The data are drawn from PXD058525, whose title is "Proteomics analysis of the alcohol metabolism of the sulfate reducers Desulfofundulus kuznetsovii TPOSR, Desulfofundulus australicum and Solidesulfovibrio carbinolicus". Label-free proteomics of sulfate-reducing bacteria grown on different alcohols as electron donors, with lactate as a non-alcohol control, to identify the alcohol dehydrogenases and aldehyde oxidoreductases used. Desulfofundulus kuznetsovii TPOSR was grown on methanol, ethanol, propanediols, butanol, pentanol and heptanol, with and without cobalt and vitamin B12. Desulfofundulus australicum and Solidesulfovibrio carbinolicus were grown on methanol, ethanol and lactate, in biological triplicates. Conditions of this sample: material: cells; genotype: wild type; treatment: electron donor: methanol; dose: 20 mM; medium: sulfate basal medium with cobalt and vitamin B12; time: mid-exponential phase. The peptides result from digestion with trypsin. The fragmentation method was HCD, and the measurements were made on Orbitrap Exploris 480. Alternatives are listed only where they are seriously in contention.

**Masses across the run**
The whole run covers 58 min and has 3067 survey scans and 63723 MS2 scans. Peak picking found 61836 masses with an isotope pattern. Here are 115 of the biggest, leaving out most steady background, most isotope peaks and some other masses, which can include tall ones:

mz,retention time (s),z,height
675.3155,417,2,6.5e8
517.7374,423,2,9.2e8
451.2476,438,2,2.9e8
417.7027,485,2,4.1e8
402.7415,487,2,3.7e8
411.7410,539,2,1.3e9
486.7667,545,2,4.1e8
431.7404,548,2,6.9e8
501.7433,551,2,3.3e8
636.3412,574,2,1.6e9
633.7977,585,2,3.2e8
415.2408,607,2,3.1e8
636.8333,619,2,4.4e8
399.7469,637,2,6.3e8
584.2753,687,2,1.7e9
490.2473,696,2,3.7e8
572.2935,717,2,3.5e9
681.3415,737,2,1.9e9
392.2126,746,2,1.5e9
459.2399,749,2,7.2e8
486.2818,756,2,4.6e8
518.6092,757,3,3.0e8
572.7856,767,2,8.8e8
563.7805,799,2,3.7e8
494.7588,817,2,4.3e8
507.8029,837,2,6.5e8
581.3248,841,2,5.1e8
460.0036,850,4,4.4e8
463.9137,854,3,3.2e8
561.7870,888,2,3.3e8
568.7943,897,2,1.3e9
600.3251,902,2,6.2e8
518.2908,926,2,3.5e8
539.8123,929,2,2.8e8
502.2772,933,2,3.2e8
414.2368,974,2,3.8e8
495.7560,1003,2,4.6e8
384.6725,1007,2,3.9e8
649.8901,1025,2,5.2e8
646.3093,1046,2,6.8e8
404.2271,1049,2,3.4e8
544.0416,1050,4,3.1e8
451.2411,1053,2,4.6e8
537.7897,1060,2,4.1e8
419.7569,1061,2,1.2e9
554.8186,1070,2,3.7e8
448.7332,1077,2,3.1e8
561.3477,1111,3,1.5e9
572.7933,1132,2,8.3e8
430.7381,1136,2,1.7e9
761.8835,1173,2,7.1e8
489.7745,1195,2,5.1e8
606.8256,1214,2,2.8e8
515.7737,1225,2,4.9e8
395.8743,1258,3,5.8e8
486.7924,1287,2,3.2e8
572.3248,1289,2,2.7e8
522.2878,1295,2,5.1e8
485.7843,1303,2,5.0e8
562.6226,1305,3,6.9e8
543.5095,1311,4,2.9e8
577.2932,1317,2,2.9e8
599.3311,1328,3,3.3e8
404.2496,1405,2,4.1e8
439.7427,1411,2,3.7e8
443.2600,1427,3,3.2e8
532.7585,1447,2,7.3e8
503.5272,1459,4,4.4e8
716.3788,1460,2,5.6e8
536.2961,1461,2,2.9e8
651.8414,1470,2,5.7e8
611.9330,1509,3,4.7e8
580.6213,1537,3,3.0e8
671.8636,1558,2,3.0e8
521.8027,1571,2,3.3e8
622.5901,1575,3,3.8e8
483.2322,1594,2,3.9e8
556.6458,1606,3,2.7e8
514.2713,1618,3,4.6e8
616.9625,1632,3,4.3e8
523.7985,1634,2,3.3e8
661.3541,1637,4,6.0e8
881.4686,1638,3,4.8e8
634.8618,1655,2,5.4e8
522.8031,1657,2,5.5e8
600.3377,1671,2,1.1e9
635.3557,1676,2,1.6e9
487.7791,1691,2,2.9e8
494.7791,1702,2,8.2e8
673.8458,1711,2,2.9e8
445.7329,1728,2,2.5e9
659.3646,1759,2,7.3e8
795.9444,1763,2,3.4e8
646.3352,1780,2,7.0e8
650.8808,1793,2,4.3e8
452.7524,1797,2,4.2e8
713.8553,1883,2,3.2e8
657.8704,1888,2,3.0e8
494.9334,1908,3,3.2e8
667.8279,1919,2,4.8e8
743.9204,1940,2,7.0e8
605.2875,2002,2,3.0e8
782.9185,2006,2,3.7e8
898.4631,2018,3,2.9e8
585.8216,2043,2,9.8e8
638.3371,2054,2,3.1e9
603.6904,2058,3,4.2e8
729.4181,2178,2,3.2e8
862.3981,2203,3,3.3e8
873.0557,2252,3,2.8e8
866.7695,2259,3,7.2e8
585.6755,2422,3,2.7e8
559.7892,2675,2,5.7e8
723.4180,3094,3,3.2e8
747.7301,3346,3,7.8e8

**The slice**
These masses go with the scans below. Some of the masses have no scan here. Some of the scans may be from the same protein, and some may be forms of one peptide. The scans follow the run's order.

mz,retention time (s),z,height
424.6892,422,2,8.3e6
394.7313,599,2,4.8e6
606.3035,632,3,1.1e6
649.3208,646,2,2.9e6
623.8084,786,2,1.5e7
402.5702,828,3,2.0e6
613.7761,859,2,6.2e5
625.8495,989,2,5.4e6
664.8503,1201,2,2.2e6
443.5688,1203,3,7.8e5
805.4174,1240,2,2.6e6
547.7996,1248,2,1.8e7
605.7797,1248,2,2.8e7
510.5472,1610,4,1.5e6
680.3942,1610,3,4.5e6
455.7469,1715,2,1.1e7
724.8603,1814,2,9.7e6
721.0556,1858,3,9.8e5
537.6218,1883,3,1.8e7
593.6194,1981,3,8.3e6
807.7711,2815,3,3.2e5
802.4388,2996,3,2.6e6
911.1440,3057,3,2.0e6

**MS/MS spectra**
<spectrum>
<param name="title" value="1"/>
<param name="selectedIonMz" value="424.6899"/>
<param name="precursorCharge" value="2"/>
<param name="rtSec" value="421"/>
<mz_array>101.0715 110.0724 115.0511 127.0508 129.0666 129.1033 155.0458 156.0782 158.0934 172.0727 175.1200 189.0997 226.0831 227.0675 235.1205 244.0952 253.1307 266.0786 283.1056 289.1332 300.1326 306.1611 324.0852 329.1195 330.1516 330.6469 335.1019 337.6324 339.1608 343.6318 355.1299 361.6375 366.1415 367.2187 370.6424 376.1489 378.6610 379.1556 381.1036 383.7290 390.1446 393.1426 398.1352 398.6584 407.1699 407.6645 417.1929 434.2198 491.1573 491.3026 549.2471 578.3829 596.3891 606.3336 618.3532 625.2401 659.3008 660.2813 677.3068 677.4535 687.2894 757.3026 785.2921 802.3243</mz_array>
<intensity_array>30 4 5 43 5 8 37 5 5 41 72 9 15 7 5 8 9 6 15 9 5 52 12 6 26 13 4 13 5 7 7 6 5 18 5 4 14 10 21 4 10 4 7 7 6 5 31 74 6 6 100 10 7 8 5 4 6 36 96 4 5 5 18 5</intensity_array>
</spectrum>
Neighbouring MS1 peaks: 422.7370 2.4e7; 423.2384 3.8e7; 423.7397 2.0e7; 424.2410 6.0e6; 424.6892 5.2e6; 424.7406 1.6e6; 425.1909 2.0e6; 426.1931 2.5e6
Fragment annotation:
ion	m/z
y1	175.1200
y2	306.1611
y3	434.2198
y4	549.2471
y5	677.3068
y5^2+	339.1608
b2	172.0727
b3	300.1326
y1-NH3	158.0934
y2-NH3	289.1332
y3-NH3	417.1929
y5-H2O	659.3008
y5-NH3	660.2813
y5-H2O^2+	330.1516
y5-NH3^2+	330.6469
b2-NH3	155.0458
b3-NH3	283.1056
b4-NH3	398.1352
int QD	244.0952
imm. Q	101.0715
Candidate: GNQDQMR 99%
Source protein: DNA-directed RNA polymerase subunit beta' (rpoC, A0A4P6HIE3, Solidesulfovibrio carbinolicus)

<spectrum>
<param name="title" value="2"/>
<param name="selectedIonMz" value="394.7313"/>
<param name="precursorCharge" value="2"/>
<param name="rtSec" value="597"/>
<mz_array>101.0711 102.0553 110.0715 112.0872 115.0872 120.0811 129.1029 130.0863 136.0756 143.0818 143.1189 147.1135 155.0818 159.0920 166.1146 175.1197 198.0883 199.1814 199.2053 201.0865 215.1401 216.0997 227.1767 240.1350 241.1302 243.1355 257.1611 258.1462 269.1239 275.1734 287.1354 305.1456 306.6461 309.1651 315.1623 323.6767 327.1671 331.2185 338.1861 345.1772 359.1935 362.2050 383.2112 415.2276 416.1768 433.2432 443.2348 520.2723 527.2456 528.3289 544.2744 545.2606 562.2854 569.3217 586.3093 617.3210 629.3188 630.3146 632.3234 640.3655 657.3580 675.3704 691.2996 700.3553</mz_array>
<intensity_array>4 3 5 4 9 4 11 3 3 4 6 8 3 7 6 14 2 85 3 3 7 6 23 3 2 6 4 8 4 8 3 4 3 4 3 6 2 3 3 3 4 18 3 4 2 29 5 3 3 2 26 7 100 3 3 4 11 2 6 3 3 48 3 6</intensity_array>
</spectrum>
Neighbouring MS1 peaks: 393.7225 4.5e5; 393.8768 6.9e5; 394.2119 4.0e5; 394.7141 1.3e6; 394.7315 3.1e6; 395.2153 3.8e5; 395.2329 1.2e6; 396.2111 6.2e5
Fragment annotation:
ion	m/z
y1	147.1135
y2	275.1734
y3	362.2050
y4	433.2432
y5	562.2854
y6	675.3704
y6^2+	338.1861
b2	227.1767
y1-H2O	129.1029
y1-NH3	130.0863
y2-H2O	257.1611
y2-NH3	258.1462
y3-NH3	345.1772
y4-H2O	415.2276
y5-H2O	544.2744
y5-NH3	545.2606
y6-H2O	657.3580
a2	199.1814
int SQ-H2O	198.0883
int EA	201.0865
int LE-CO	215.1401
int SQ	216.0997
int LE	243.1355
int ASQ-H2O	269.1239
int ASQ	287.1354
int EASQ	416.1768
imm. Q	101.0711
imm. E	102.0553
Candidate: LLEASQK 99%
Source protein: DNA-directed RNA polymerase subunit beta' (rpoC, A0A4P6HIE3, Solidesulfovibrio carbinolicus)

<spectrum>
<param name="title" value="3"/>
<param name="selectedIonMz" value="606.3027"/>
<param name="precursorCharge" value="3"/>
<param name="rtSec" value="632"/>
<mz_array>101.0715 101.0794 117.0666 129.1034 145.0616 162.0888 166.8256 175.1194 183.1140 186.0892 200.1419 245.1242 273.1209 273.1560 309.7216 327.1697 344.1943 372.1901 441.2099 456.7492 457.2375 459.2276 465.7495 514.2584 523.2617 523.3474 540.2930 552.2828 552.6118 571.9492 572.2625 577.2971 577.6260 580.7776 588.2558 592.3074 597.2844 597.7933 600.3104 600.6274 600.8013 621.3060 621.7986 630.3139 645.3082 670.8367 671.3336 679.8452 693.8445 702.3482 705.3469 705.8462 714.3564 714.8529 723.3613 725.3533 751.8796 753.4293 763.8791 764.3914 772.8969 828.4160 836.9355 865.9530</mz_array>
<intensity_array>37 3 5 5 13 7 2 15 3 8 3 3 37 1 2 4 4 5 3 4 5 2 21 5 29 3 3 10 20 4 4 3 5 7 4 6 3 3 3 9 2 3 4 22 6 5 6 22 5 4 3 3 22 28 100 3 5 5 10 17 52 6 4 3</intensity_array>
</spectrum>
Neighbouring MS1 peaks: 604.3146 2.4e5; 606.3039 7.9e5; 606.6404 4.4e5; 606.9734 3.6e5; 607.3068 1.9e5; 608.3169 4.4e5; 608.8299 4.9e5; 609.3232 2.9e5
Fragment annotation:
ion	m/z
y1	175.1194
y7^2+	465.7495
y8^2+	523.2617
y9^2+	580.7776
y10^2+	630.3139
y11^2+	679.8452
y12^2+	723.3613
y13^2+	772.8969
y15^3+	577.2971
b2	145.0616
b3	273.1209
b4	372.1901
b5	459.2276
y7-H2O^2+	456.7492
y7-NH3^2+	457.2375
y8-H2O^2+	514.2584
y9-NH3^2+	572.2625
y10-H2O^2+	621.3060
y10-NH3^2+	621.7986
y11-H2O^2+	670.8367
y11-NH3^2+	671.3336
y12-H2O^2+	714.3564
y12-NH3^2+	714.8529
y14-NH3^2+	828.4160
b5-H2O	441.2099
a2	117.0666
a3	245.1242
a4	344.1943
precursor-NH3^3+	600.6274
int GQ	186.0892
imm. Q	101.0715
y15^3+ isotope	577.6260
Candidate: SGQVSVVDDQGRERER 99%
Source protein: DNA-directed RNA polymerase subunit beta' (rpoC, A0A4P6HIE3, Solidesulfovibrio carbinolicus)

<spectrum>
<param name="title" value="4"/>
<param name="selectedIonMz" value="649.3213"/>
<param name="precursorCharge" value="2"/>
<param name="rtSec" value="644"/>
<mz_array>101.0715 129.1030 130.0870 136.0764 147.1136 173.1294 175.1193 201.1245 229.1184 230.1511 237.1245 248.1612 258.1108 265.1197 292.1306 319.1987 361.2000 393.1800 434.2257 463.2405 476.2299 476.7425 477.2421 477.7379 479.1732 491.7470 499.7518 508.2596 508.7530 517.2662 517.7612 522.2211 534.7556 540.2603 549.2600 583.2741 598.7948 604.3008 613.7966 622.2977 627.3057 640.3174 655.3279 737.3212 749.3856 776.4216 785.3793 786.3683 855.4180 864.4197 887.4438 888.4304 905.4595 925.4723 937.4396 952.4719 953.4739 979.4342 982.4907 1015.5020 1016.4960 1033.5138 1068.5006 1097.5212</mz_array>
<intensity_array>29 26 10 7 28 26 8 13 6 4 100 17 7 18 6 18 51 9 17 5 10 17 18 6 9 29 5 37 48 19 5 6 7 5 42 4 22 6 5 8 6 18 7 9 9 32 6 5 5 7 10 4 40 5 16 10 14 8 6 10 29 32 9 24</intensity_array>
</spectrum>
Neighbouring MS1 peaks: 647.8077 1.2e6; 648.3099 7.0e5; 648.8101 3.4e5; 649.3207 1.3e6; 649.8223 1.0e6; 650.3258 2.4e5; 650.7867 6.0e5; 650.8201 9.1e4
Fragment annotation:
ion	m/z
y1	147.1136
y2	248.1612
y3	319.1987
y4	434.2257
y5	549.2600
y7	776.4216
y8	905.4595
y9	1033.5138
y9^2+	517.2662
y10^2+	598.7948
b2	265.1197
b3	393.1800
b4	522.2211
b6	749.3856
b7	864.4197
b8	979.4342
y1-H2O	129.1030
y1-NH3	130.0870
y2-H2O	230.1511
y8-H2O	887.4438
y8-NH3	888.4304
y9-H2O	1015.5020
y9-NH3	1016.4960
y9-H2O^2+	508.2596
y9-NH3^2+	508.7530
a2	237.1245
precursor-H2O^2+	640.3174
int QE	258.1108
int YQ	292.1306
imm. Q	101.0715
imm. Y	136.0764
Candidate: TYQEKVDDATK 99%
Source protein: DNA-directed RNA polymerase subunit beta' (rpoC, A0A4P6HIE3, Solidesulfovibrio carbinolicus)

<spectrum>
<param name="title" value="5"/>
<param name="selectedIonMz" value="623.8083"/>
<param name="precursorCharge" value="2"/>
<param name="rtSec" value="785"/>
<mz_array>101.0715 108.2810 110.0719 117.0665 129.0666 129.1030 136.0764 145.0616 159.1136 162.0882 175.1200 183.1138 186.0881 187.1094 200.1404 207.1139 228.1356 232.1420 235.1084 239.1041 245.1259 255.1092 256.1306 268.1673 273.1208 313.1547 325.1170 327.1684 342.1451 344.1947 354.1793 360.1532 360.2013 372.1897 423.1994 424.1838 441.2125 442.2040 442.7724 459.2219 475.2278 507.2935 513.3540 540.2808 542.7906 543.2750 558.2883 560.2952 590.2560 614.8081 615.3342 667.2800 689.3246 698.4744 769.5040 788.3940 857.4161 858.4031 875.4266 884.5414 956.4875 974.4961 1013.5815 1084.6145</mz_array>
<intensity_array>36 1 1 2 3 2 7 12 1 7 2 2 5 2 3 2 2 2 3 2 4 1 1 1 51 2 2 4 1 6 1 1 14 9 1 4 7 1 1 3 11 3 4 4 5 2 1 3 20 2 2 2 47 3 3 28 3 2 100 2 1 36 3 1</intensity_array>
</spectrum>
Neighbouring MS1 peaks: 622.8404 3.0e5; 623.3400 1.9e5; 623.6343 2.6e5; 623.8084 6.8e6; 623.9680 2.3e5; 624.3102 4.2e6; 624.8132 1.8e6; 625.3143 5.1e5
Relative to scan 3, the neutral mass is about 570.28 Da lighter. Shared peaks include scan 3's b2, b3, b4, b5 and y1.
Fragment annotation:
ion	m/z
y1	175.1200
y2	232.1420
y3	360.2013
y4	475.2278
y5	590.2560
y6	689.3246
y7	788.3940
y8	875.4266
y9	974.4961
b2	145.0616
b3	273.1208
b4	372.1897
b5	459.2219
b6	558.2883
y8-H2O	857.4161
y8-NH3	858.4031
y9-H2O	956.4875
b3-H2O	255.1092
b4-H2O	354.1793
b5-H2O	441.2125
b6-H2O	540.2808
a2	117.0665
a3	245.1259
a4	344.1947
precursor-H2O^2+	614.8081
int VS-CO	159.1136
int GQ	186.0881
int VS	187.1094
int QV-CO	200.1404
int QV	228.1356
imm. Q	101.0715
Candidate: SGQVSVVDDQGR 99%
Source protein: DNA-directed RNA polymerase subunit beta' (rpoC, A0A4P6HIE3, Solidesulfovibrio carbinolicus)

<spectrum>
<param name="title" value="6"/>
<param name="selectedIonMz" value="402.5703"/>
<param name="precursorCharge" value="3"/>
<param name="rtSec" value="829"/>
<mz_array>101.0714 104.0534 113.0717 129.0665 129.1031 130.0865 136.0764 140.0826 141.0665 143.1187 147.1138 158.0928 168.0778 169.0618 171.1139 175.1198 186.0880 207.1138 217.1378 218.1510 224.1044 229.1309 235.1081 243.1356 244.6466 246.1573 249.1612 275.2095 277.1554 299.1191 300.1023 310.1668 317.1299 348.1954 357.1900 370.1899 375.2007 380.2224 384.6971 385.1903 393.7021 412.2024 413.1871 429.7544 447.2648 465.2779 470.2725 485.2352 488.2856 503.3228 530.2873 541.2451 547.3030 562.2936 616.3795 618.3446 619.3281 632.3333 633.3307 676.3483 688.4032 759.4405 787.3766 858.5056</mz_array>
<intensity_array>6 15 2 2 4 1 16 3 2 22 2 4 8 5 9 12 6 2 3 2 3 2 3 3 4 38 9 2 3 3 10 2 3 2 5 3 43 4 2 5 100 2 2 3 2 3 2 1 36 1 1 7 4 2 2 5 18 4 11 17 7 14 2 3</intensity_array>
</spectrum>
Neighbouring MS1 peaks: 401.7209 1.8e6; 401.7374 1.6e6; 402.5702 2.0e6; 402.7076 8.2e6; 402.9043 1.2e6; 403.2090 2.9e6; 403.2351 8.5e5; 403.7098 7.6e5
Fragment annotation:
ion	m/z
y1	147.1138
y2	275.2095
y4	503.3228
y6	688.4032
y7	759.4405
y7^2+	380.2224
y8	858.5056
y8^2+	429.7544
y9^2+	465.2779
b2	277.1554
b3	348.1954
b4	447.2648
b10^2+	530.2873
y1-H2O	129.1031
y1-NH3	130.0865
a2	249.1612
imm. Q	101.0714
imm. Y	136.0764
Candidate: LYAVAGQEVKK 90%
Source protein: DNA-directed RNA polymerase subunit beta' (rpoC, A0A4P6HIE3, Solidesulfovibrio carbinolicus)

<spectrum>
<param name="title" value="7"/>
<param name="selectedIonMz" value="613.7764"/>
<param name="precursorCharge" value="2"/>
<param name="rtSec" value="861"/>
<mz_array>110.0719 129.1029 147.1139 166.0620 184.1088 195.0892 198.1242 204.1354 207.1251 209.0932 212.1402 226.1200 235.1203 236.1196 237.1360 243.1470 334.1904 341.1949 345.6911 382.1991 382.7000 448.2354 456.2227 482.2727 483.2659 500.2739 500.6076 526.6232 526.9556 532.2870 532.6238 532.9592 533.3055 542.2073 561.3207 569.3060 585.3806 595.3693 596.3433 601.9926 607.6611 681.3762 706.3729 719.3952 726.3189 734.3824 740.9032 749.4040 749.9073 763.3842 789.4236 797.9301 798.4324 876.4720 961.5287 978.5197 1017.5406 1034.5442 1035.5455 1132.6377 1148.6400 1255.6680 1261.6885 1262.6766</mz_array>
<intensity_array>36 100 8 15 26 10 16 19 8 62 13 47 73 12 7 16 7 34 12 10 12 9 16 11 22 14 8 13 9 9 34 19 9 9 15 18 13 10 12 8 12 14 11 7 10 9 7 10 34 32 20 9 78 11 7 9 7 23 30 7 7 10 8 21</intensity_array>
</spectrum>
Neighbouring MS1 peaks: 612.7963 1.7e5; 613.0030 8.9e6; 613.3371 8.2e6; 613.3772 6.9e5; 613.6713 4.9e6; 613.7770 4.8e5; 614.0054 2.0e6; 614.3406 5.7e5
Fragment annotation:
ion	m/z
y1	147.1139
y6	726.3189
y1-H2O	129.1029
Candidate: ATNDVATEM[Oxidation]MK 30%; or ATNDVATEMM[Oxidation]K 30%
Same sequence; the site is what is uncertain.
Source protein: DNA-directed RNA polymerase subunit beta' (rpoC, A0A4P6HIE3, Solidesulfovibrio carbinolicus), if the peptide is right
Probably mixed in: NKPHVNIGTIGHIDHGK/3 at m/z 613.00, with y2 204.1354, b2 243.1470, y3 341.1949, y4 456.2227, y5 569.3060, y7 763.3842, y8 876.4720, y10 1034.5442

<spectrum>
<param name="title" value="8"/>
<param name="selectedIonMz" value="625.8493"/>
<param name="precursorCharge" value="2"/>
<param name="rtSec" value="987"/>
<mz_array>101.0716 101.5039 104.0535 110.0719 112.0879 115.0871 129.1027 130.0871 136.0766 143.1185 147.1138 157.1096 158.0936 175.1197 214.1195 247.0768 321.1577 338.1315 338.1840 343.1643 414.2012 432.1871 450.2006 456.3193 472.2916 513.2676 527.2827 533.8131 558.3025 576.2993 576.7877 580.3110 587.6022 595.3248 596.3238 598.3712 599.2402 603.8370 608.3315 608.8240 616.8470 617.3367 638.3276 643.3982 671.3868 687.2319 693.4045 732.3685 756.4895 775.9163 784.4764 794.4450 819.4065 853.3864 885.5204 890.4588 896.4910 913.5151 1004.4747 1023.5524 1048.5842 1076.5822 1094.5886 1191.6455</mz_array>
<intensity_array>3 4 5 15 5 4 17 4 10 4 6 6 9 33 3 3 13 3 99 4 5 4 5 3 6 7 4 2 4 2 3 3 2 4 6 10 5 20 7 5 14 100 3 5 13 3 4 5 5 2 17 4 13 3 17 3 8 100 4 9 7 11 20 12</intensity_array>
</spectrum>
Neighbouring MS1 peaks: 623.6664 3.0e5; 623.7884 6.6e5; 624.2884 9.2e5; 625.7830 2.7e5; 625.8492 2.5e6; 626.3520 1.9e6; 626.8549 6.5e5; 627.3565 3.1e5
Fragment annotation:
ion	m/z
y1	175.1197
y2	338.1840
y4	580.3110
y6	794.4450
y8	1023.5524
y9	1094.5886
b5	558.3025
b6	671.3868
b7	784.4764
b8	913.5151
b9	1076.5822
y1-H2O	157.1096
y1-NH3	158.0936
y2-NH3	321.1577
y3-NH3	450.2006
b8-NH3	896.4910
a8	885.5204
a9	1048.5842
precursor-H2O^2+	616.8470
precursor-NH3^2+	617.3367
imm. Q	101.0716
imm. R-NH3	112.0879
imm. Y	136.0766
Candidate: RATQTIIEYR 99%
Source protein: DNA-directed RNA polymerase subunit beta' (rpoC, A0A4P6HIE3, Solidesulfovibrio carbinolicus)

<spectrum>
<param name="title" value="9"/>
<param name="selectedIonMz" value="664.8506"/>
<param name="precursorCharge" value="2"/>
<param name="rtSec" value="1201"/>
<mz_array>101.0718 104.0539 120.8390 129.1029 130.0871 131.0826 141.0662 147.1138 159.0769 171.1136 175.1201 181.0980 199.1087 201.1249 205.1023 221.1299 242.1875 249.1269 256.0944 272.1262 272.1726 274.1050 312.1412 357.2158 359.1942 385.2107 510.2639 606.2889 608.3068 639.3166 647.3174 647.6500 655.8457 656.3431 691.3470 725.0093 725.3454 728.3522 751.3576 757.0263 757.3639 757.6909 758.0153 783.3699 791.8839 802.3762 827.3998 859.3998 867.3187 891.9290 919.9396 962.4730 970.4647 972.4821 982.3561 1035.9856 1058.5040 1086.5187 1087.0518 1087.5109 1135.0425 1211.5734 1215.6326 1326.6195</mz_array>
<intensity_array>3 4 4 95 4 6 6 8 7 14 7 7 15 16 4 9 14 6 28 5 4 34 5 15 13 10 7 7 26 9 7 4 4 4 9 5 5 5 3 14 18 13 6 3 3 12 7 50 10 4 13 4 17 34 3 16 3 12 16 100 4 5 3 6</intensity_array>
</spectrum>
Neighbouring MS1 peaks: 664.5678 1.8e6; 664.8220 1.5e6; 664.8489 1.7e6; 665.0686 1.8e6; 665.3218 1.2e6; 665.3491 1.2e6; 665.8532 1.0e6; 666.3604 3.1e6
Fragment annotation:
ion	m/z
y1	175.1201
y5	639.3166
y6	802.3762
y7	859.3998
y8	972.4821
y9	1087.5109
y10^2+	608.3068
b2	242.1875
b3	357.2158
precursor-H2O^2+	655.8457
precursor-H2O^2+ isotope	656.3431
Candidate: LKDLGYEYATR 99%
Source protein: DNA-directed RNA polymerase subunit beta' (rpoC, A0A4P6HIE3, Solidesulfovibrio carbinolicus)

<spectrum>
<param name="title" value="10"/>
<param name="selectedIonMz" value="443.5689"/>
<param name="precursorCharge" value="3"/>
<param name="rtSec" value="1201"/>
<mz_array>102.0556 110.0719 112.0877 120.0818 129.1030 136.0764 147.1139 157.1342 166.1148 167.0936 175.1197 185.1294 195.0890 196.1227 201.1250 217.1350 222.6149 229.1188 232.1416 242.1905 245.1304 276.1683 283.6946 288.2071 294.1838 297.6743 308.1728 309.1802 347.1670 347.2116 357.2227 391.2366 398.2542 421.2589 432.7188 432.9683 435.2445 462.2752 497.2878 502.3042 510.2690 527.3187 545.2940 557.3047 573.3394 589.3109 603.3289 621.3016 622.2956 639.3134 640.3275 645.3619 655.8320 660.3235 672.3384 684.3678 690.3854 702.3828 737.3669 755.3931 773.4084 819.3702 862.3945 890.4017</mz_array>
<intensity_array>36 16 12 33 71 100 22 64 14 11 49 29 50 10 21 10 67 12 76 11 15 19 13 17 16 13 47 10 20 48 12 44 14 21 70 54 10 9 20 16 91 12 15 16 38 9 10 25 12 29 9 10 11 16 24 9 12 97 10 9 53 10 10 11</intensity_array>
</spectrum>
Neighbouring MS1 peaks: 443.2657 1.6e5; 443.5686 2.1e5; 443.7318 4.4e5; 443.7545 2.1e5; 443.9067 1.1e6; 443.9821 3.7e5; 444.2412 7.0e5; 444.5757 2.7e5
Same neutral mass as scan 9, in a different charge state and at about the same time. Recurring here: scan 9's b2, y1 and y5.
Fragment annotation:
ion	m/z
y1	175.1197
y2	276.1683
y4	510.2690
y5	639.3134
b2	242.1905
b5	527.3187
b6	690.3854
y5-H2O	621.3016
imm. E	102.0556
imm. R-NH3	112.0877
imm. Y	136.0764
Candidate: LKDLGYEYATR 99%
Source protein: DNA-directed RNA polymerase subunit beta' (rpoC, A0A4P6HIE3, Solidesulfovibrio carbinolicus)

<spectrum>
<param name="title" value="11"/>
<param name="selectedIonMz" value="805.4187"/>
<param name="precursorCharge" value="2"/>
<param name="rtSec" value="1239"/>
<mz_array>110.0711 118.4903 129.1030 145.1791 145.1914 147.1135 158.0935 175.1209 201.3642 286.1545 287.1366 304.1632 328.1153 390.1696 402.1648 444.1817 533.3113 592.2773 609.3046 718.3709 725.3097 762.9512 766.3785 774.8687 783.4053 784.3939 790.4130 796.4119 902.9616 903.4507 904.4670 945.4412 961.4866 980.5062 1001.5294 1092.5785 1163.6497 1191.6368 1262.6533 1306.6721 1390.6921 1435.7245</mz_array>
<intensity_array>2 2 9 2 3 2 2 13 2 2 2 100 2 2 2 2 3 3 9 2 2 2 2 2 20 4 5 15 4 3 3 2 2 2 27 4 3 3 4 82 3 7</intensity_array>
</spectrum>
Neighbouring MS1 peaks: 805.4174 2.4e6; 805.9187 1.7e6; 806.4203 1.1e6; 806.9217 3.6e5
Fragment annotation:
ion	m/z
y1	175.1209
y2	304.1632
y6	718.3709
y8	904.4670
y9	1001.5294
b5	609.3046
b10	1092.5785
b11	1191.6368
b12	1306.6721
b13	1435.7245
y1-NH3	158.0935
y2-H2O	286.1545
y2-NH3	287.1366
y3-NH3	402.1648
y12-NH3	1390.6921
b5-NH3	592.2773
b9-H2O	961.4866
a11	1163.6497
precursor-H2O^2+	796.4119
Candidate: TTSYRPSVSIVDER 99%
Source protein: DNA-directed RNA polymerase subunit beta' (rpoC, A0A4P6HIE3, Solidesulfovibrio carbinolicus)

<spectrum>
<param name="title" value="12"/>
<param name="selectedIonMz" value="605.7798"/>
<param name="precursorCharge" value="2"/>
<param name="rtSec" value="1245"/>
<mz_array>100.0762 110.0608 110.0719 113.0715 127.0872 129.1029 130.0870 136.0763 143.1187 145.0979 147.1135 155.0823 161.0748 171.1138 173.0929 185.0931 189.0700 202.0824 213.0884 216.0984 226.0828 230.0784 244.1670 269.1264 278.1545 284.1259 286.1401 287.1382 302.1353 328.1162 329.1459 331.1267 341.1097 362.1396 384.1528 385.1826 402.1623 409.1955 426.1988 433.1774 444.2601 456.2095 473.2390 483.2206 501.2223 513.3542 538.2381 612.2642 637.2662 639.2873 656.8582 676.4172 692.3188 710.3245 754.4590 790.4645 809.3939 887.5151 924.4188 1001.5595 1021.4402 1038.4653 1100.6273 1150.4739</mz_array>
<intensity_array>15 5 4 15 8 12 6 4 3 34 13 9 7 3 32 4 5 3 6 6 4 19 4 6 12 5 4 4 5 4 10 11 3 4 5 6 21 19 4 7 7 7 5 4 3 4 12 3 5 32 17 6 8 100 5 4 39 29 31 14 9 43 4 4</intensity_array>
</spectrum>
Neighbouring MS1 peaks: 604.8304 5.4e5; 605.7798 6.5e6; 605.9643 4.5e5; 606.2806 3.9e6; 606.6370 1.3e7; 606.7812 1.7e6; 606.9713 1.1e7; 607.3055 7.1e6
Fragment annotation:
ion	m/z
y1	147.1135
y2	278.1545
y3	409.1955
y4	538.2381
y5	639.2873
y6	710.3245
y7	809.3939
y8	924.4188
y9	1038.4653
b2	173.0929
b3	287.1382
b4	402.1623
y1-H2O	129.1029
y1-NH3	130.0870
y6-H2O	692.3188
y9-NH3	1021.4402
b2-H2O	155.0823
b3-H2O	269.1264
b4-H2O	384.1528
b5-H2O	483.2206
a2	145.0979
int VA-CO	143.1187
int VA	171.1138
int ND-CO	202.0824
int TN	216.0984
int ND	230.0784
int ATE-H2O	284.1259
int DVA	286.1401
int ATE	302.1353
int NDV	329.1459
int TND	331.1267
int TEM	362.1396
int ATEM	433.1774
Candidate: ATNDVATEMMK 99%
Source protein: DNA-directed RNA polymerase subunit beta' (rpoC, A0A4P6HIE3, Solidesulfovibrio carbinolicus)
Probably mixed in: GMTTDPDVNPNYIRPK/3 at m/z 606.64, with b2 189.0700, y2 244.1670, y4 513.3542, y5 676.4172, y6 790.4645, y7 887.5151, y8 1001.5595, y9 1100.6273

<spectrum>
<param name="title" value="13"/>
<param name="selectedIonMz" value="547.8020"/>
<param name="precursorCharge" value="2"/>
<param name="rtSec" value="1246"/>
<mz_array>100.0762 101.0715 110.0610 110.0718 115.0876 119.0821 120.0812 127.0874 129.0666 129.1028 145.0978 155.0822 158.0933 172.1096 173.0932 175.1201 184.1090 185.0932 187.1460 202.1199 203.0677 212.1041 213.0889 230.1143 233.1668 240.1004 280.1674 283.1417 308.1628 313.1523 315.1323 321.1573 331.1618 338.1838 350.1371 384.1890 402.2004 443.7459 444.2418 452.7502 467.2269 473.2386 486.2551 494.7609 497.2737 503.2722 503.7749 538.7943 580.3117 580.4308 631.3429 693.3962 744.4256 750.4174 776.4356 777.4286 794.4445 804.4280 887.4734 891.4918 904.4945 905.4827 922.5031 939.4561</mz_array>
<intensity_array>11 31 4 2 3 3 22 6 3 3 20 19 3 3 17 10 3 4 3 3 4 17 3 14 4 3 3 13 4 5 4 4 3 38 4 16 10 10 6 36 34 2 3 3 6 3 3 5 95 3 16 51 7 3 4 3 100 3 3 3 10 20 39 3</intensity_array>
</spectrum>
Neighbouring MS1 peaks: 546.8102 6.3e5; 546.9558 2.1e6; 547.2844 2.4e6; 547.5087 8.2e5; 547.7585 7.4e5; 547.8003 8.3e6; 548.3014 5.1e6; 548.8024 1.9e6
Relative to scan 8, the neutral mass is about 156.09 Da lighter. Recurring here: scan 8's y1, y2, y4 and y6. Moved by the same mass: that scan's b5 to 402.2004 (b4 here).
Fragment annotation:
ion	m/z
y1	175.1201
y2	338.1838
y3	467.2269
y4	580.3117
y5	693.3962
y6	794.4445
y7	922.5031
b2	173.0932
b4	402.2004
y1-NH3	158.0933
y2-NH3	321.1573
y6-H2O	776.4356
y7-H2O	904.4945
y7-NH3	905.4827
y7-H2O^2+	452.7502
y8-H2O^2+	503.2722
b2-H2O	155.0822
b3-H2O	283.1417
b4-H2O	384.1890
b5-H2O	497.2737
a2	145.0978
precursor-H2O^2+	538.7943
int TQ-CO	202.1199
int TQ-H2O	212.1041
int TQ	230.1143
int TQT-H2O	313.1523
int TQT	331.1618
imm. Q	101.0715
y8-H2O^2+ isotope	503.7749
Candidate: ATQTIIEYR 99%
Source protein: DNA-directed RNA polymerase subunit beta' (rpoC, A0A4P6HIE3, Solidesulfovibrio carbinolicus)
Probably mixed in: SDFIANEAVK/2 at m/z 547.29, with b2 203.0677, b3 350.1371, y6 631.3429, y7 744.4256, y8 891.4918

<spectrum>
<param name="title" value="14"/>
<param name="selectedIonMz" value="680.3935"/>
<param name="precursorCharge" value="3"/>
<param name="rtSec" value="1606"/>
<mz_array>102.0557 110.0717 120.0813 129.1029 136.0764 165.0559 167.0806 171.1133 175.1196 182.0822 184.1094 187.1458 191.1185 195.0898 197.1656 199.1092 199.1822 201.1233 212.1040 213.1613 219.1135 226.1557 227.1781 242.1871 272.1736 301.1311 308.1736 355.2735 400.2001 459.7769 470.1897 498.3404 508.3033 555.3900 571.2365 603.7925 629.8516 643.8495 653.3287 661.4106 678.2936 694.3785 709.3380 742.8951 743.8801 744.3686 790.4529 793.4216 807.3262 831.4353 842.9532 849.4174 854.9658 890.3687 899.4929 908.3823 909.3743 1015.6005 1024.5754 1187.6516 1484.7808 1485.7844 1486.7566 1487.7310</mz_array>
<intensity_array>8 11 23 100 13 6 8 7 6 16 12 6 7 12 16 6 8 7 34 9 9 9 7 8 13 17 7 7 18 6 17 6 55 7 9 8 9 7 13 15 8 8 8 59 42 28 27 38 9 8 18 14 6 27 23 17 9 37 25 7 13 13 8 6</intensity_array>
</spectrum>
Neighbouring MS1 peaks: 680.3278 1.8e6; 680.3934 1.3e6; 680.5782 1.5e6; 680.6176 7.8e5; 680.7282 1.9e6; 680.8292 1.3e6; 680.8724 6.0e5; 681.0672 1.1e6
Fragment annotation:
ion	m/z
y1	175.1196
y2	272.1736
y4	498.3404
y5	661.4106
y6	790.4529
y7^2+	459.7769
y8	1015.6005
y8^2+	508.3033
y10	1187.6516
y11^2+	629.8516
y12^2+	694.3785
y13	1484.7808
y13^2+	742.8951
y14^2+	793.4216
y15^2+	842.9532
y16^2+	899.4929
b2	242.1871
b3	355.2735
b5	555.3900
b10	1024.5754
int PEAGD	470.1897
imm. E	102.0557
imm. Y	136.0764
y13 isotope	1485.7844
Candidate: KIIVTPEAGDPKEYLIPR 99%
Source protein: DNA-directed RNA polymerase subunit beta' (rpoC, A0A4P6HIE3, Solidesulfovibrio carbinolicus)

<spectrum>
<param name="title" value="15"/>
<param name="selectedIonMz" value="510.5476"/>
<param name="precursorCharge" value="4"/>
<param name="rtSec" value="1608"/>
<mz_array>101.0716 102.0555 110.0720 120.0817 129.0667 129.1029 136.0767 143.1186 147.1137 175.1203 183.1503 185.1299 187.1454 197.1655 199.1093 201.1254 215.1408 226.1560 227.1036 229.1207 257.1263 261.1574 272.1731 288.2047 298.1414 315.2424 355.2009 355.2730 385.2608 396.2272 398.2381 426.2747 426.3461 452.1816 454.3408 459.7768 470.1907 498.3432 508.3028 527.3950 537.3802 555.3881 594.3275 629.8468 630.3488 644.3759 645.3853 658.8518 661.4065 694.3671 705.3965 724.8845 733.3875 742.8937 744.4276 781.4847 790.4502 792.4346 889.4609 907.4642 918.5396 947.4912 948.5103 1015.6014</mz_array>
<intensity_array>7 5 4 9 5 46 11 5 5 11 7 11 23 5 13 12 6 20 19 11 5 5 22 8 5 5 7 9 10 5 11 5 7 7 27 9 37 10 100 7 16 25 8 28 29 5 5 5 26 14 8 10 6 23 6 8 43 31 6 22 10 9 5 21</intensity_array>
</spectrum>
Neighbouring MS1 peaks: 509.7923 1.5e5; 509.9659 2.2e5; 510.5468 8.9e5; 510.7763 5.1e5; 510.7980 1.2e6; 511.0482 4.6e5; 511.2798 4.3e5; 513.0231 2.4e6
Same neutral mass as scan 14, in a different charge state and at about the same time. Recurring here: scan 14's y5, y6, y7^2+, y8, y8^2+, y11^2+, y12^2+ and y13^2+.
Fragment annotation:
ion	m/z
y1	175.1203
y2	272.1731
y3	385.2608
y4	498.3432
y5	661.4065
y6	790.4502
y7	918.5396
y7^2+	459.7768
y8	1015.6014
y8^2+	508.3028
y10^2+	594.3275
y11^2+	629.8468
y12^2+	694.3671
y13^2+	742.8937
b3	355.2730
b4	454.3408
b5	555.3881
b7	781.4847
y5-NH3	644.3759
b5-H2O	537.3802
a4	426.3461
a5	527.3950
int AG-CO	101.0716
int AG	129.0667
int TP	199.1093
int VT	201.1254
int PK	226.1560
int PE	227.1036
int PEA	298.1414
int PKE	355.2009
int PEAGD	470.1907
int PKEYLI	744.4276
imm. E	102.0555
imm. Y	136.0767
y11^2+ isotope	630.3488
Candidate: KIIVTPEAGDPKEYLIPR 99%
Source protein: DNA-directed RNA polymerase subunit beta' (rpoC, A0A4P6HIE3, Solidesulfovibrio carbinolicus)

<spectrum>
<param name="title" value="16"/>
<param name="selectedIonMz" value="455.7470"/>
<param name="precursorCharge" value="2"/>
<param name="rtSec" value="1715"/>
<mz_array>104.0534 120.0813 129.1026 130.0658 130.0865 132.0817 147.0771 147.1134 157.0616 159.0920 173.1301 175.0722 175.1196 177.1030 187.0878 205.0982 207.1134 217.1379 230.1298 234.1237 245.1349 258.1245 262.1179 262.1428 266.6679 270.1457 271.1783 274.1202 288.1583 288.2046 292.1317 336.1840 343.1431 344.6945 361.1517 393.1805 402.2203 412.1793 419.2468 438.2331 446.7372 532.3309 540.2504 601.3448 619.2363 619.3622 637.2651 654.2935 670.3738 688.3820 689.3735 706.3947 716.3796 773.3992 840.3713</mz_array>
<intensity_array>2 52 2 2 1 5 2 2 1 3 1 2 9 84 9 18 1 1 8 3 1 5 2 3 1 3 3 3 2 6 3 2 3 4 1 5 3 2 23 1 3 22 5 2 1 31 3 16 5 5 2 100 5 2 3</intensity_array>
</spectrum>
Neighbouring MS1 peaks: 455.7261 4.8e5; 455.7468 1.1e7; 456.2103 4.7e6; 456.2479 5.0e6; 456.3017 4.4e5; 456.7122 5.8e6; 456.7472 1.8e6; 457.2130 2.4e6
Fragment annotation:
ion	m/z
y1	175.1196
y2	288.2046
y3	419.2468
y4	532.3309
y4^2+	266.6679
y5	619.3622
y6	706.3947
b2	205.0982
b3	292.1317
y2-NH3	271.1783
y3-NH3	402.2203
y6-H2O	688.3820
y6-NH3	689.3735
y6-H2O^2+	344.6945
b2-H2O	187.0878
b3-H2O	274.1202
b4-H2O	361.1517
a2	177.1030
precursor-H2O^2+	446.7372
int SS-CO	147.0771
int SS-H2O	157.0616
int SS	175.0722
int LM-CO	217.1379
int LM	245.1349
int SSL-H2O	270.1457
int SSL	288.1583
imm. M	104.0534
imm. F	120.0813
Candidate: GFSSLMIR 99%
Source protein: DNA-directed RNA polymerase subunit beta' (rpoC, A0A4P6HIE3, Solidesulfovibrio carbinolicus)

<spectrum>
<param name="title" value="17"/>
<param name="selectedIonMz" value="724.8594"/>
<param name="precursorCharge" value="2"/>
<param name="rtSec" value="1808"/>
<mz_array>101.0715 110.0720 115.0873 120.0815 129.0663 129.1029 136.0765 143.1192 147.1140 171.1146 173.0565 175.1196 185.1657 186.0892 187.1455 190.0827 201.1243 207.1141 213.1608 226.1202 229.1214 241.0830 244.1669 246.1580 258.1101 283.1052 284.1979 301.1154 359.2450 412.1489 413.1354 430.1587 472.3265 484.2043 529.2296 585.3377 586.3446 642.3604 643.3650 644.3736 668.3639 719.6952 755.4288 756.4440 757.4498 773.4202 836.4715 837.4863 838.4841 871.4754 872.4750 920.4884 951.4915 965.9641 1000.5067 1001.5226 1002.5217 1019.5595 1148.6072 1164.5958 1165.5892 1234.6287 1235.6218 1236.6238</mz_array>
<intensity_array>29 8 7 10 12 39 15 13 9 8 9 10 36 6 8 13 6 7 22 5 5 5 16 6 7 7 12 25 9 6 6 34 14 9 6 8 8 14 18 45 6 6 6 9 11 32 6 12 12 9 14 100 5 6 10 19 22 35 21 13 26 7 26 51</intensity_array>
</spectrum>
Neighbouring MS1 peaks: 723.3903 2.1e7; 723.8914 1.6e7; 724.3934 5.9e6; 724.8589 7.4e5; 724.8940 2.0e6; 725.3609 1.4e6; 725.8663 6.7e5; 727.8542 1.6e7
Fragment annotation:
ion	m/z
y1	175.1196
y2	246.1580
y3	359.2450
y4	472.3265
y6	644.3736
y7	773.4202
y8	920.4884
y9	1019.5595
y10	1148.6072
b2	173.0565
b3	301.1154
b4	430.1587
b5	529.2296
y9-NH3	1002.5217
b3-H2O	283.1052
b4-H2O	412.1489
b4-NH3	413.1354
int GQ	186.0892
int EV-CO	201.1243
int EV	229.1214
int QE	258.1101
imm. Q	101.0715
imm. F	120.0815
Candidate: DGQEVFEGDIIAR 99%
Source protein: DNA-directed RNA polymerase subunit beta' (rpoC, A0A4P6HIE3, Solidesulfovibrio carbinolicus)

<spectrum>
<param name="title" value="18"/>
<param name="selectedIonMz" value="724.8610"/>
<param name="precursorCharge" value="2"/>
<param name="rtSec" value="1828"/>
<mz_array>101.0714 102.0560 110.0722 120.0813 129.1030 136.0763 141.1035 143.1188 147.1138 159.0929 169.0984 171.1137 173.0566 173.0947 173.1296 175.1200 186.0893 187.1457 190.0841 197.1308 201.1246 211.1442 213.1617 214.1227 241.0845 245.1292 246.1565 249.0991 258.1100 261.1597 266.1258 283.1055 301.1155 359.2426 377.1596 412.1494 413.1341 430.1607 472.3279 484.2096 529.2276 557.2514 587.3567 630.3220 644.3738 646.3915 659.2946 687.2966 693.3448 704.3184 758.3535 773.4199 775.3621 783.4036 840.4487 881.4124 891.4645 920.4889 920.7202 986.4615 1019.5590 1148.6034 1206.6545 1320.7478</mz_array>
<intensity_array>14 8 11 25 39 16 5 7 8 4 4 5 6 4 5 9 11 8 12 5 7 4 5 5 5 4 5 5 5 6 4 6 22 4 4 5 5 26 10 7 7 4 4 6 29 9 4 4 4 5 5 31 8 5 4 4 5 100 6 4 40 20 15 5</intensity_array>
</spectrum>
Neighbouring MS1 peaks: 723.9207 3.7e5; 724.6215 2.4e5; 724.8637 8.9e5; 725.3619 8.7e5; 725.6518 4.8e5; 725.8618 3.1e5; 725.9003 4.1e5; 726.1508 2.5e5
The same precursor as scan 17 and at about the same time. Shared peaks include that scan's y2, y3, y4, y6, y7, y8, y9 and y10.
Fragment annotation:
ion	m/z
y1	175.1200
y2	246.1565
y3	359.2426
y4	472.3279
y5	587.3567
y6	644.3738
y7	773.4199
y8	920.4889
y9	1019.5590
y10	1148.6034
b2	173.0566
b3	301.1155
b4	430.1607
b5	529.2276
y11-NH3^2+	630.3220
b3-H2O	283.1055
b4-H2O	412.1494
b4-NH3	413.1341
int GQ	186.0893
int QE	258.1100
imm. Q	101.0714
imm. E	102.0560
imm. F	120.0813
Candidate: DGQEVFEGDIIAR 99%
Source protein: DNA-directed RNA polymerase subunit beta' (rpoC, A0A4P6HIE3, Solidesulfovibrio carbinolicus)
Probably mixed in: QHQYFAPAGTNVNFISSEEKGTLSLR/4 at m/z 724.37, with b2 266.1258, b4 557.2514, y6 646.3915, b5 704.3184, b6 775.3621

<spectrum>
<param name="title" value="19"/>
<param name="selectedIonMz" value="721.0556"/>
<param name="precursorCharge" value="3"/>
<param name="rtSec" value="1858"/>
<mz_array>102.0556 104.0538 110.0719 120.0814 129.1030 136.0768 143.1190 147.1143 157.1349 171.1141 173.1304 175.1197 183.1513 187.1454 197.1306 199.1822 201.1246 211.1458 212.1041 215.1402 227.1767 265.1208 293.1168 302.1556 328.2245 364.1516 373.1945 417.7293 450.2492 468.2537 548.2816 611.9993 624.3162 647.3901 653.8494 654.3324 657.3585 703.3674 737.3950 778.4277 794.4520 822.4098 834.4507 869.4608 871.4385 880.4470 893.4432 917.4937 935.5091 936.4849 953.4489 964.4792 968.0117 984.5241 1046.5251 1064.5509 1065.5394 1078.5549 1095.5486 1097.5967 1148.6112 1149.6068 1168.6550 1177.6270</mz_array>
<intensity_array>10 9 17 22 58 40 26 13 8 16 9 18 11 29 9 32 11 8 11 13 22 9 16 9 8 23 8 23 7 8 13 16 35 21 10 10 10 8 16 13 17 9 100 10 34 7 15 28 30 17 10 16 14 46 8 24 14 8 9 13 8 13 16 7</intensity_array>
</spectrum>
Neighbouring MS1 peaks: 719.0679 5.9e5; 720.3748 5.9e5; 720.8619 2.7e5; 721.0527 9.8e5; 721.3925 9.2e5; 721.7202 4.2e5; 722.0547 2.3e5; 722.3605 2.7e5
Fragment annotation:
ion	m/z
y1	175.1197
y5	624.3162
y6	737.3950
y7	834.4507
y7^2+	417.7293
y8	935.5091
y8^2+	468.2537
y9	1064.5509
y10	1177.6270
b2	171.1141
b3	302.1556
b4	373.1945
b9	871.4385
b10	984.5241
b11	1097.5967
y8-H2O	917.4937
y9-H2O	1046.5251
a2	143.1190
int PI-CO	183.1513
int IT-CO	187.1454
int IT-H2O	197.1306
int II-CO	199.1822
int PI	211.1458
int IT	215.1402
int II	227.1767
imm. E	102.0556
imm. M	104.0538
imm. F	120.0814
Candidate: GLMAKPSGEIIETPITSNFR 99%
Source protein: DNA-directed RNA polymerase subunit beta' (rpoC, A0A4P6HIE3, Solidesulfovibrio carbinolicus)

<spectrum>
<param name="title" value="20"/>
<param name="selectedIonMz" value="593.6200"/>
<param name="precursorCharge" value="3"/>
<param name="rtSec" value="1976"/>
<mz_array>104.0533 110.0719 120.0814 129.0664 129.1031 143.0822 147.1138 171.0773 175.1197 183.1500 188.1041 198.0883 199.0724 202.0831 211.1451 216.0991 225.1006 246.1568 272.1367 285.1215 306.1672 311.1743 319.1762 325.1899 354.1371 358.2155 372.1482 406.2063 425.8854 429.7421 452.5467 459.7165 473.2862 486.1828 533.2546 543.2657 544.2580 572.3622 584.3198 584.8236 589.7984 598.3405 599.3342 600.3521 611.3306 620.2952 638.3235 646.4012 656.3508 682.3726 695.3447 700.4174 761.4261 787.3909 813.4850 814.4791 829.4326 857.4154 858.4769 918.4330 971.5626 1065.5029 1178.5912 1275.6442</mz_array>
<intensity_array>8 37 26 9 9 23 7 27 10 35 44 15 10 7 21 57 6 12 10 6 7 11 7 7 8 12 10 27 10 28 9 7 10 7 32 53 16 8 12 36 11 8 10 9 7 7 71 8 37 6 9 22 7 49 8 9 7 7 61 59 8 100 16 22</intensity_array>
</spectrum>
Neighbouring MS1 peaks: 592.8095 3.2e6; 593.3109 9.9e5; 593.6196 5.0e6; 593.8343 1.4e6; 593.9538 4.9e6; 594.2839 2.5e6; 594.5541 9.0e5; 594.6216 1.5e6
Fragment annotation:
ion	m/z
y1	175.1197
y3	319.1762
y4	406.2063
y5	543.2657
y5^2+	272.1367
y6	656.3508
y7	787.3909
y8	918.4330
y8^2+	459.7165
y9	1065.5029
y9^2+	533.2546
y10	1178.5912
y10^2+	589.7984
y11	1275.6442
y11^2+	638.3235
y12^2+	695.3447
b2	216.0991
b2-H2O	198.0883
b2-NH3	199.0724
b3-H2O	285.1215
a2	188.1041
int PI-CO	183.1500
int SN	202.0831
int PI	211.1451
int HS	225.1006
int NPI	325.1899
int PIF	358.2155
int PIFMM	620.2952
imm. M	104.0533
imm. H	110.0719
imm. F	120.0814
Candidate: NTSSNPIFMMIHSGSR 99%
Source protein: DNA-directed RNA polymerase subunit beta' (rpoC, A0A4P6HIE3, Solidesulfovibrio carbinolicus)

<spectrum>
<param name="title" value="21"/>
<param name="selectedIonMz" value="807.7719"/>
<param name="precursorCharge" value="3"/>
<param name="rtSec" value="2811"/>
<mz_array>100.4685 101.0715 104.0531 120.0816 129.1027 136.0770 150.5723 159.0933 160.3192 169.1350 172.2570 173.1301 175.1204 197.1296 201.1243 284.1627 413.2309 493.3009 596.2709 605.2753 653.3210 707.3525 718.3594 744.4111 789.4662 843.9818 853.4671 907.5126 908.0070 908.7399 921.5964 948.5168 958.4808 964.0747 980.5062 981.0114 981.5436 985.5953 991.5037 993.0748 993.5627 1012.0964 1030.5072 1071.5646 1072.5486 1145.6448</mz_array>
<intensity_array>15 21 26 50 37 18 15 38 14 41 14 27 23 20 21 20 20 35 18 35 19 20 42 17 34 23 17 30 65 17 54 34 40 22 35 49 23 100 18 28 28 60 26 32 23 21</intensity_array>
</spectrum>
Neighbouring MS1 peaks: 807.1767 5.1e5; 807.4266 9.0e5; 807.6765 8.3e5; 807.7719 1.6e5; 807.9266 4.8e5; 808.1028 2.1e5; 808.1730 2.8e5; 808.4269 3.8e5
Fragment annotation:
ion	m/z
y1	175.1204
y7	789.4662
y9	985.5953
y9^2+	493.3009
b9	958.4808
b10	1071.5646
y9-CH4SO	921.5964
imm. M	104.0531
imm. F	120.0816
imm. Y	136.0770
Candidate: YRPGTNTPAIFSMPVGAILM[Oxidation]LR 90%
Source protein: DNA-directed RNA polymerase subunit beta' (rpoC, A0A4P6HIE3, Solidesulfovibrio carbinolicus)

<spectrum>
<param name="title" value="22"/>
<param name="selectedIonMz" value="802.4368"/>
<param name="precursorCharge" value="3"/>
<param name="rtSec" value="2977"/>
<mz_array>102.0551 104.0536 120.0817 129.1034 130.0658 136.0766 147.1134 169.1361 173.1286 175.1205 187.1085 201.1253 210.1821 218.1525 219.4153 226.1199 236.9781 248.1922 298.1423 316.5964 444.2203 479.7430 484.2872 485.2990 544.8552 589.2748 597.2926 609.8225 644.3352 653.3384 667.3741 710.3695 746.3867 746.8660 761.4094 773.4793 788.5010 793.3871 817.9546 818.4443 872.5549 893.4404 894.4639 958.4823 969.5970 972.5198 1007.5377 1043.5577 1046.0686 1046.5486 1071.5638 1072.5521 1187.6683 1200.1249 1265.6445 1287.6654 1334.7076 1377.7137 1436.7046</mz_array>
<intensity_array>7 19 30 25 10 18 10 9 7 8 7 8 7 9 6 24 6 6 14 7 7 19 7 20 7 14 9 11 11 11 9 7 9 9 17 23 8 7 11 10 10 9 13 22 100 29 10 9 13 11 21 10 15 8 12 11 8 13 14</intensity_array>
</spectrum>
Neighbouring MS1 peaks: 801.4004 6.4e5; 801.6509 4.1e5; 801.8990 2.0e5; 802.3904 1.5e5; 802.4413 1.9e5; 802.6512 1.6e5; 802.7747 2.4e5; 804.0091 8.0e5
Relative to scan 21, the neutral mass is about 16.01 Da lighter. The peaks in common include that scan's b9, b10 and y1. Moved by the same mass, divided by the ion's charge: scan 21's y7 to 773.4793, y9 to 969.5970, y9^2+ to 485.2990.
Fragment annotation:
ion	m/z
y1	175.1205
y7	773.4793
y8	872.5549
y9	969.5970
y9^2+	485.2990
y11	1187.6683
y20^2+	1043.5577
b8^2+	444.2203
b9	958.4823
b9^2+	479.7430
b10	1071.5638
b11^2+	609.8225
b12^2+	653.3384
b13	1436.7046
b12-H2O	1287.6654
b12-H2O^2+	644.3352
imm. M	104.0536
imm. F	120.0817
imm. Y	136.0766
Candidate: YRPGTNTPAIFSMPVGAILMLR 90%
Source protein: DNA-directed RNA polymerase subunit beta' (rpoC, A0A4P6HIE3, Solidesulfovibrio carbinolicus)

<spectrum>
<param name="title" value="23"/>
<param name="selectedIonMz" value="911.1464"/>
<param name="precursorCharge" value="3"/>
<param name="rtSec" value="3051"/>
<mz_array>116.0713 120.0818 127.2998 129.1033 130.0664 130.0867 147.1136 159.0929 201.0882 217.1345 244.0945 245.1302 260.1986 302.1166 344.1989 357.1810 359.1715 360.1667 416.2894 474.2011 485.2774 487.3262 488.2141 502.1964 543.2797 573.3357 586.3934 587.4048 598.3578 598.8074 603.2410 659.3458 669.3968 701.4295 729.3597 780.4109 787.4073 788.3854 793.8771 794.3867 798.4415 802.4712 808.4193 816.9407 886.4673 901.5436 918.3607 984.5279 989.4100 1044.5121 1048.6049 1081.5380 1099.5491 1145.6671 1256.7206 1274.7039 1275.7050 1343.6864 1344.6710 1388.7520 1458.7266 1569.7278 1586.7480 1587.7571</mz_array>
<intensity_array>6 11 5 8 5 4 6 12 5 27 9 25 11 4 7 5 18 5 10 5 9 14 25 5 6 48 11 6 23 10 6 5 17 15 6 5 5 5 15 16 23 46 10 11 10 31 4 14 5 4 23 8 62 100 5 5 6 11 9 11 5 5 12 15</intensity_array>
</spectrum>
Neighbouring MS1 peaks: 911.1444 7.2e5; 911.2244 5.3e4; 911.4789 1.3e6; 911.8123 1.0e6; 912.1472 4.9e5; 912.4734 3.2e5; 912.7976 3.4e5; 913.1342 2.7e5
Fragment annotation:
ion	m/z
y1	147.1136
y2	260.1986
y4	416.2894
y5	487.3262
y6	586.3934
y7	701.4295
y8	802.4712
y9	901.5436
y10	1048.6049
y11	1145.6671
y11^2+	573.3357
y12	1274.7039
y13	1388.7520
y15^2+	816.9407
b4	485.2774
b5	598.3578
b6	669.3968
b7	798.4415
b8	984.5279
b9	1099.5491
b10^2+	598.8074
b11	1343.6864
b12^2+	729.3597
b13	1586.7480
b13^2+	793.8771
y1-H2O	129.1033
y1-NH3	130.0867
y15-NH3^2+	808.4193
b9-H2O	1081.5380
b13-NH3	1569.7278
a3	344.1989
int AE	201.0882
int PF-CO	217.1345
int DQ	244.0945
int PF	245.1302
int WD	302.1166
int DQL	357.1810
int PFN	359.1715
int DPFN	474.2011
int PFNE	488.2141
int AEWD	502.1964
int PFVTDV	659.3458
imm. F	120.0818
imm. W	159.0929
y12 isotope	1275.7050
b13 isotope	1587.7571
Candidate: KDQLLAEWDPFNEPFVTDVAGVIK 99%
Source protein: DNA-directed RNA polymerase subunit beta' (rpoC, A0A4P6HIE3, Solidesulfovibrio carbinolicus)

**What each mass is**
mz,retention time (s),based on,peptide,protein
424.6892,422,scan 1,GNQDQMR,rpoC
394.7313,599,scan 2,LLEASQK,rpoC
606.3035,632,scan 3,SGQVSVVDDQGRERER,rpoC
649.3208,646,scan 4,TYQEKVDDATK,rpoC
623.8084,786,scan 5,SGQVSVVDDQGR,rpoC
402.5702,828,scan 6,LYAVAGQEVKK,rpoC
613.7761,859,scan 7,ATNDVATEM[Oxidation]MK (only a guess),"rpoC, if the peptide is right"
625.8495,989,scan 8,RATQTIIEYR,rpoC
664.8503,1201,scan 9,LKDLGYEYATR,rpoC
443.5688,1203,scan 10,LKDLGYEYATR,rpoC
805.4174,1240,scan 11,TTSYRPSVSIVDER,rpoC
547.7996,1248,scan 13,ATQTIIEYR,rpoC
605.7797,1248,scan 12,ATNDVATEMMK,rpoC
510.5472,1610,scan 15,KIIVTPEAGDPKEYLIPR,rpoC
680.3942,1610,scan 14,KIIVTPEAGDPKEYLIPR,rpoC
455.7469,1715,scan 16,GFSSLMIR,rpoC
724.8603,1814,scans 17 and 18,DGQEVFEGDIIAR,rpoC
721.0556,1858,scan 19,GLMAKPSGEIIETPITSNFR,rpoC
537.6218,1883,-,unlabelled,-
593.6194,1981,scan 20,NTSSNPIFMMIHSGSR,rpoC
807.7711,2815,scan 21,YRPGTNTPAIFSMPVGAILM[Oxidation]LR,rpoC
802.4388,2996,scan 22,YRPGTNTPAIFSMPVGAILMLR,rpoC
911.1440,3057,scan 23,KDQLLAEWDPFNEPFVTDVAGVIK,rpoC

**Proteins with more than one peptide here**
- Scans 1, 2, 3, 4, 5, 6, 8, 9, 10, 11, 12, 13, 14, 15, 16, 17, 18, 19, 20, 21, 22 and 23: 18 peptides of DNA-directed RNA polymerase subunit beta' (rpoC, A0A4P6HIE3, Solidesulfovibrio carbinolicus). These scans cover residues 618-628, 647-653, 683-693, 711-733, 740-759, 871-878, 974-989, 998-1031, 1040-1074, 1079-1113 and 1164-1181 of its 1388 residues. Scan 7 may belong here too.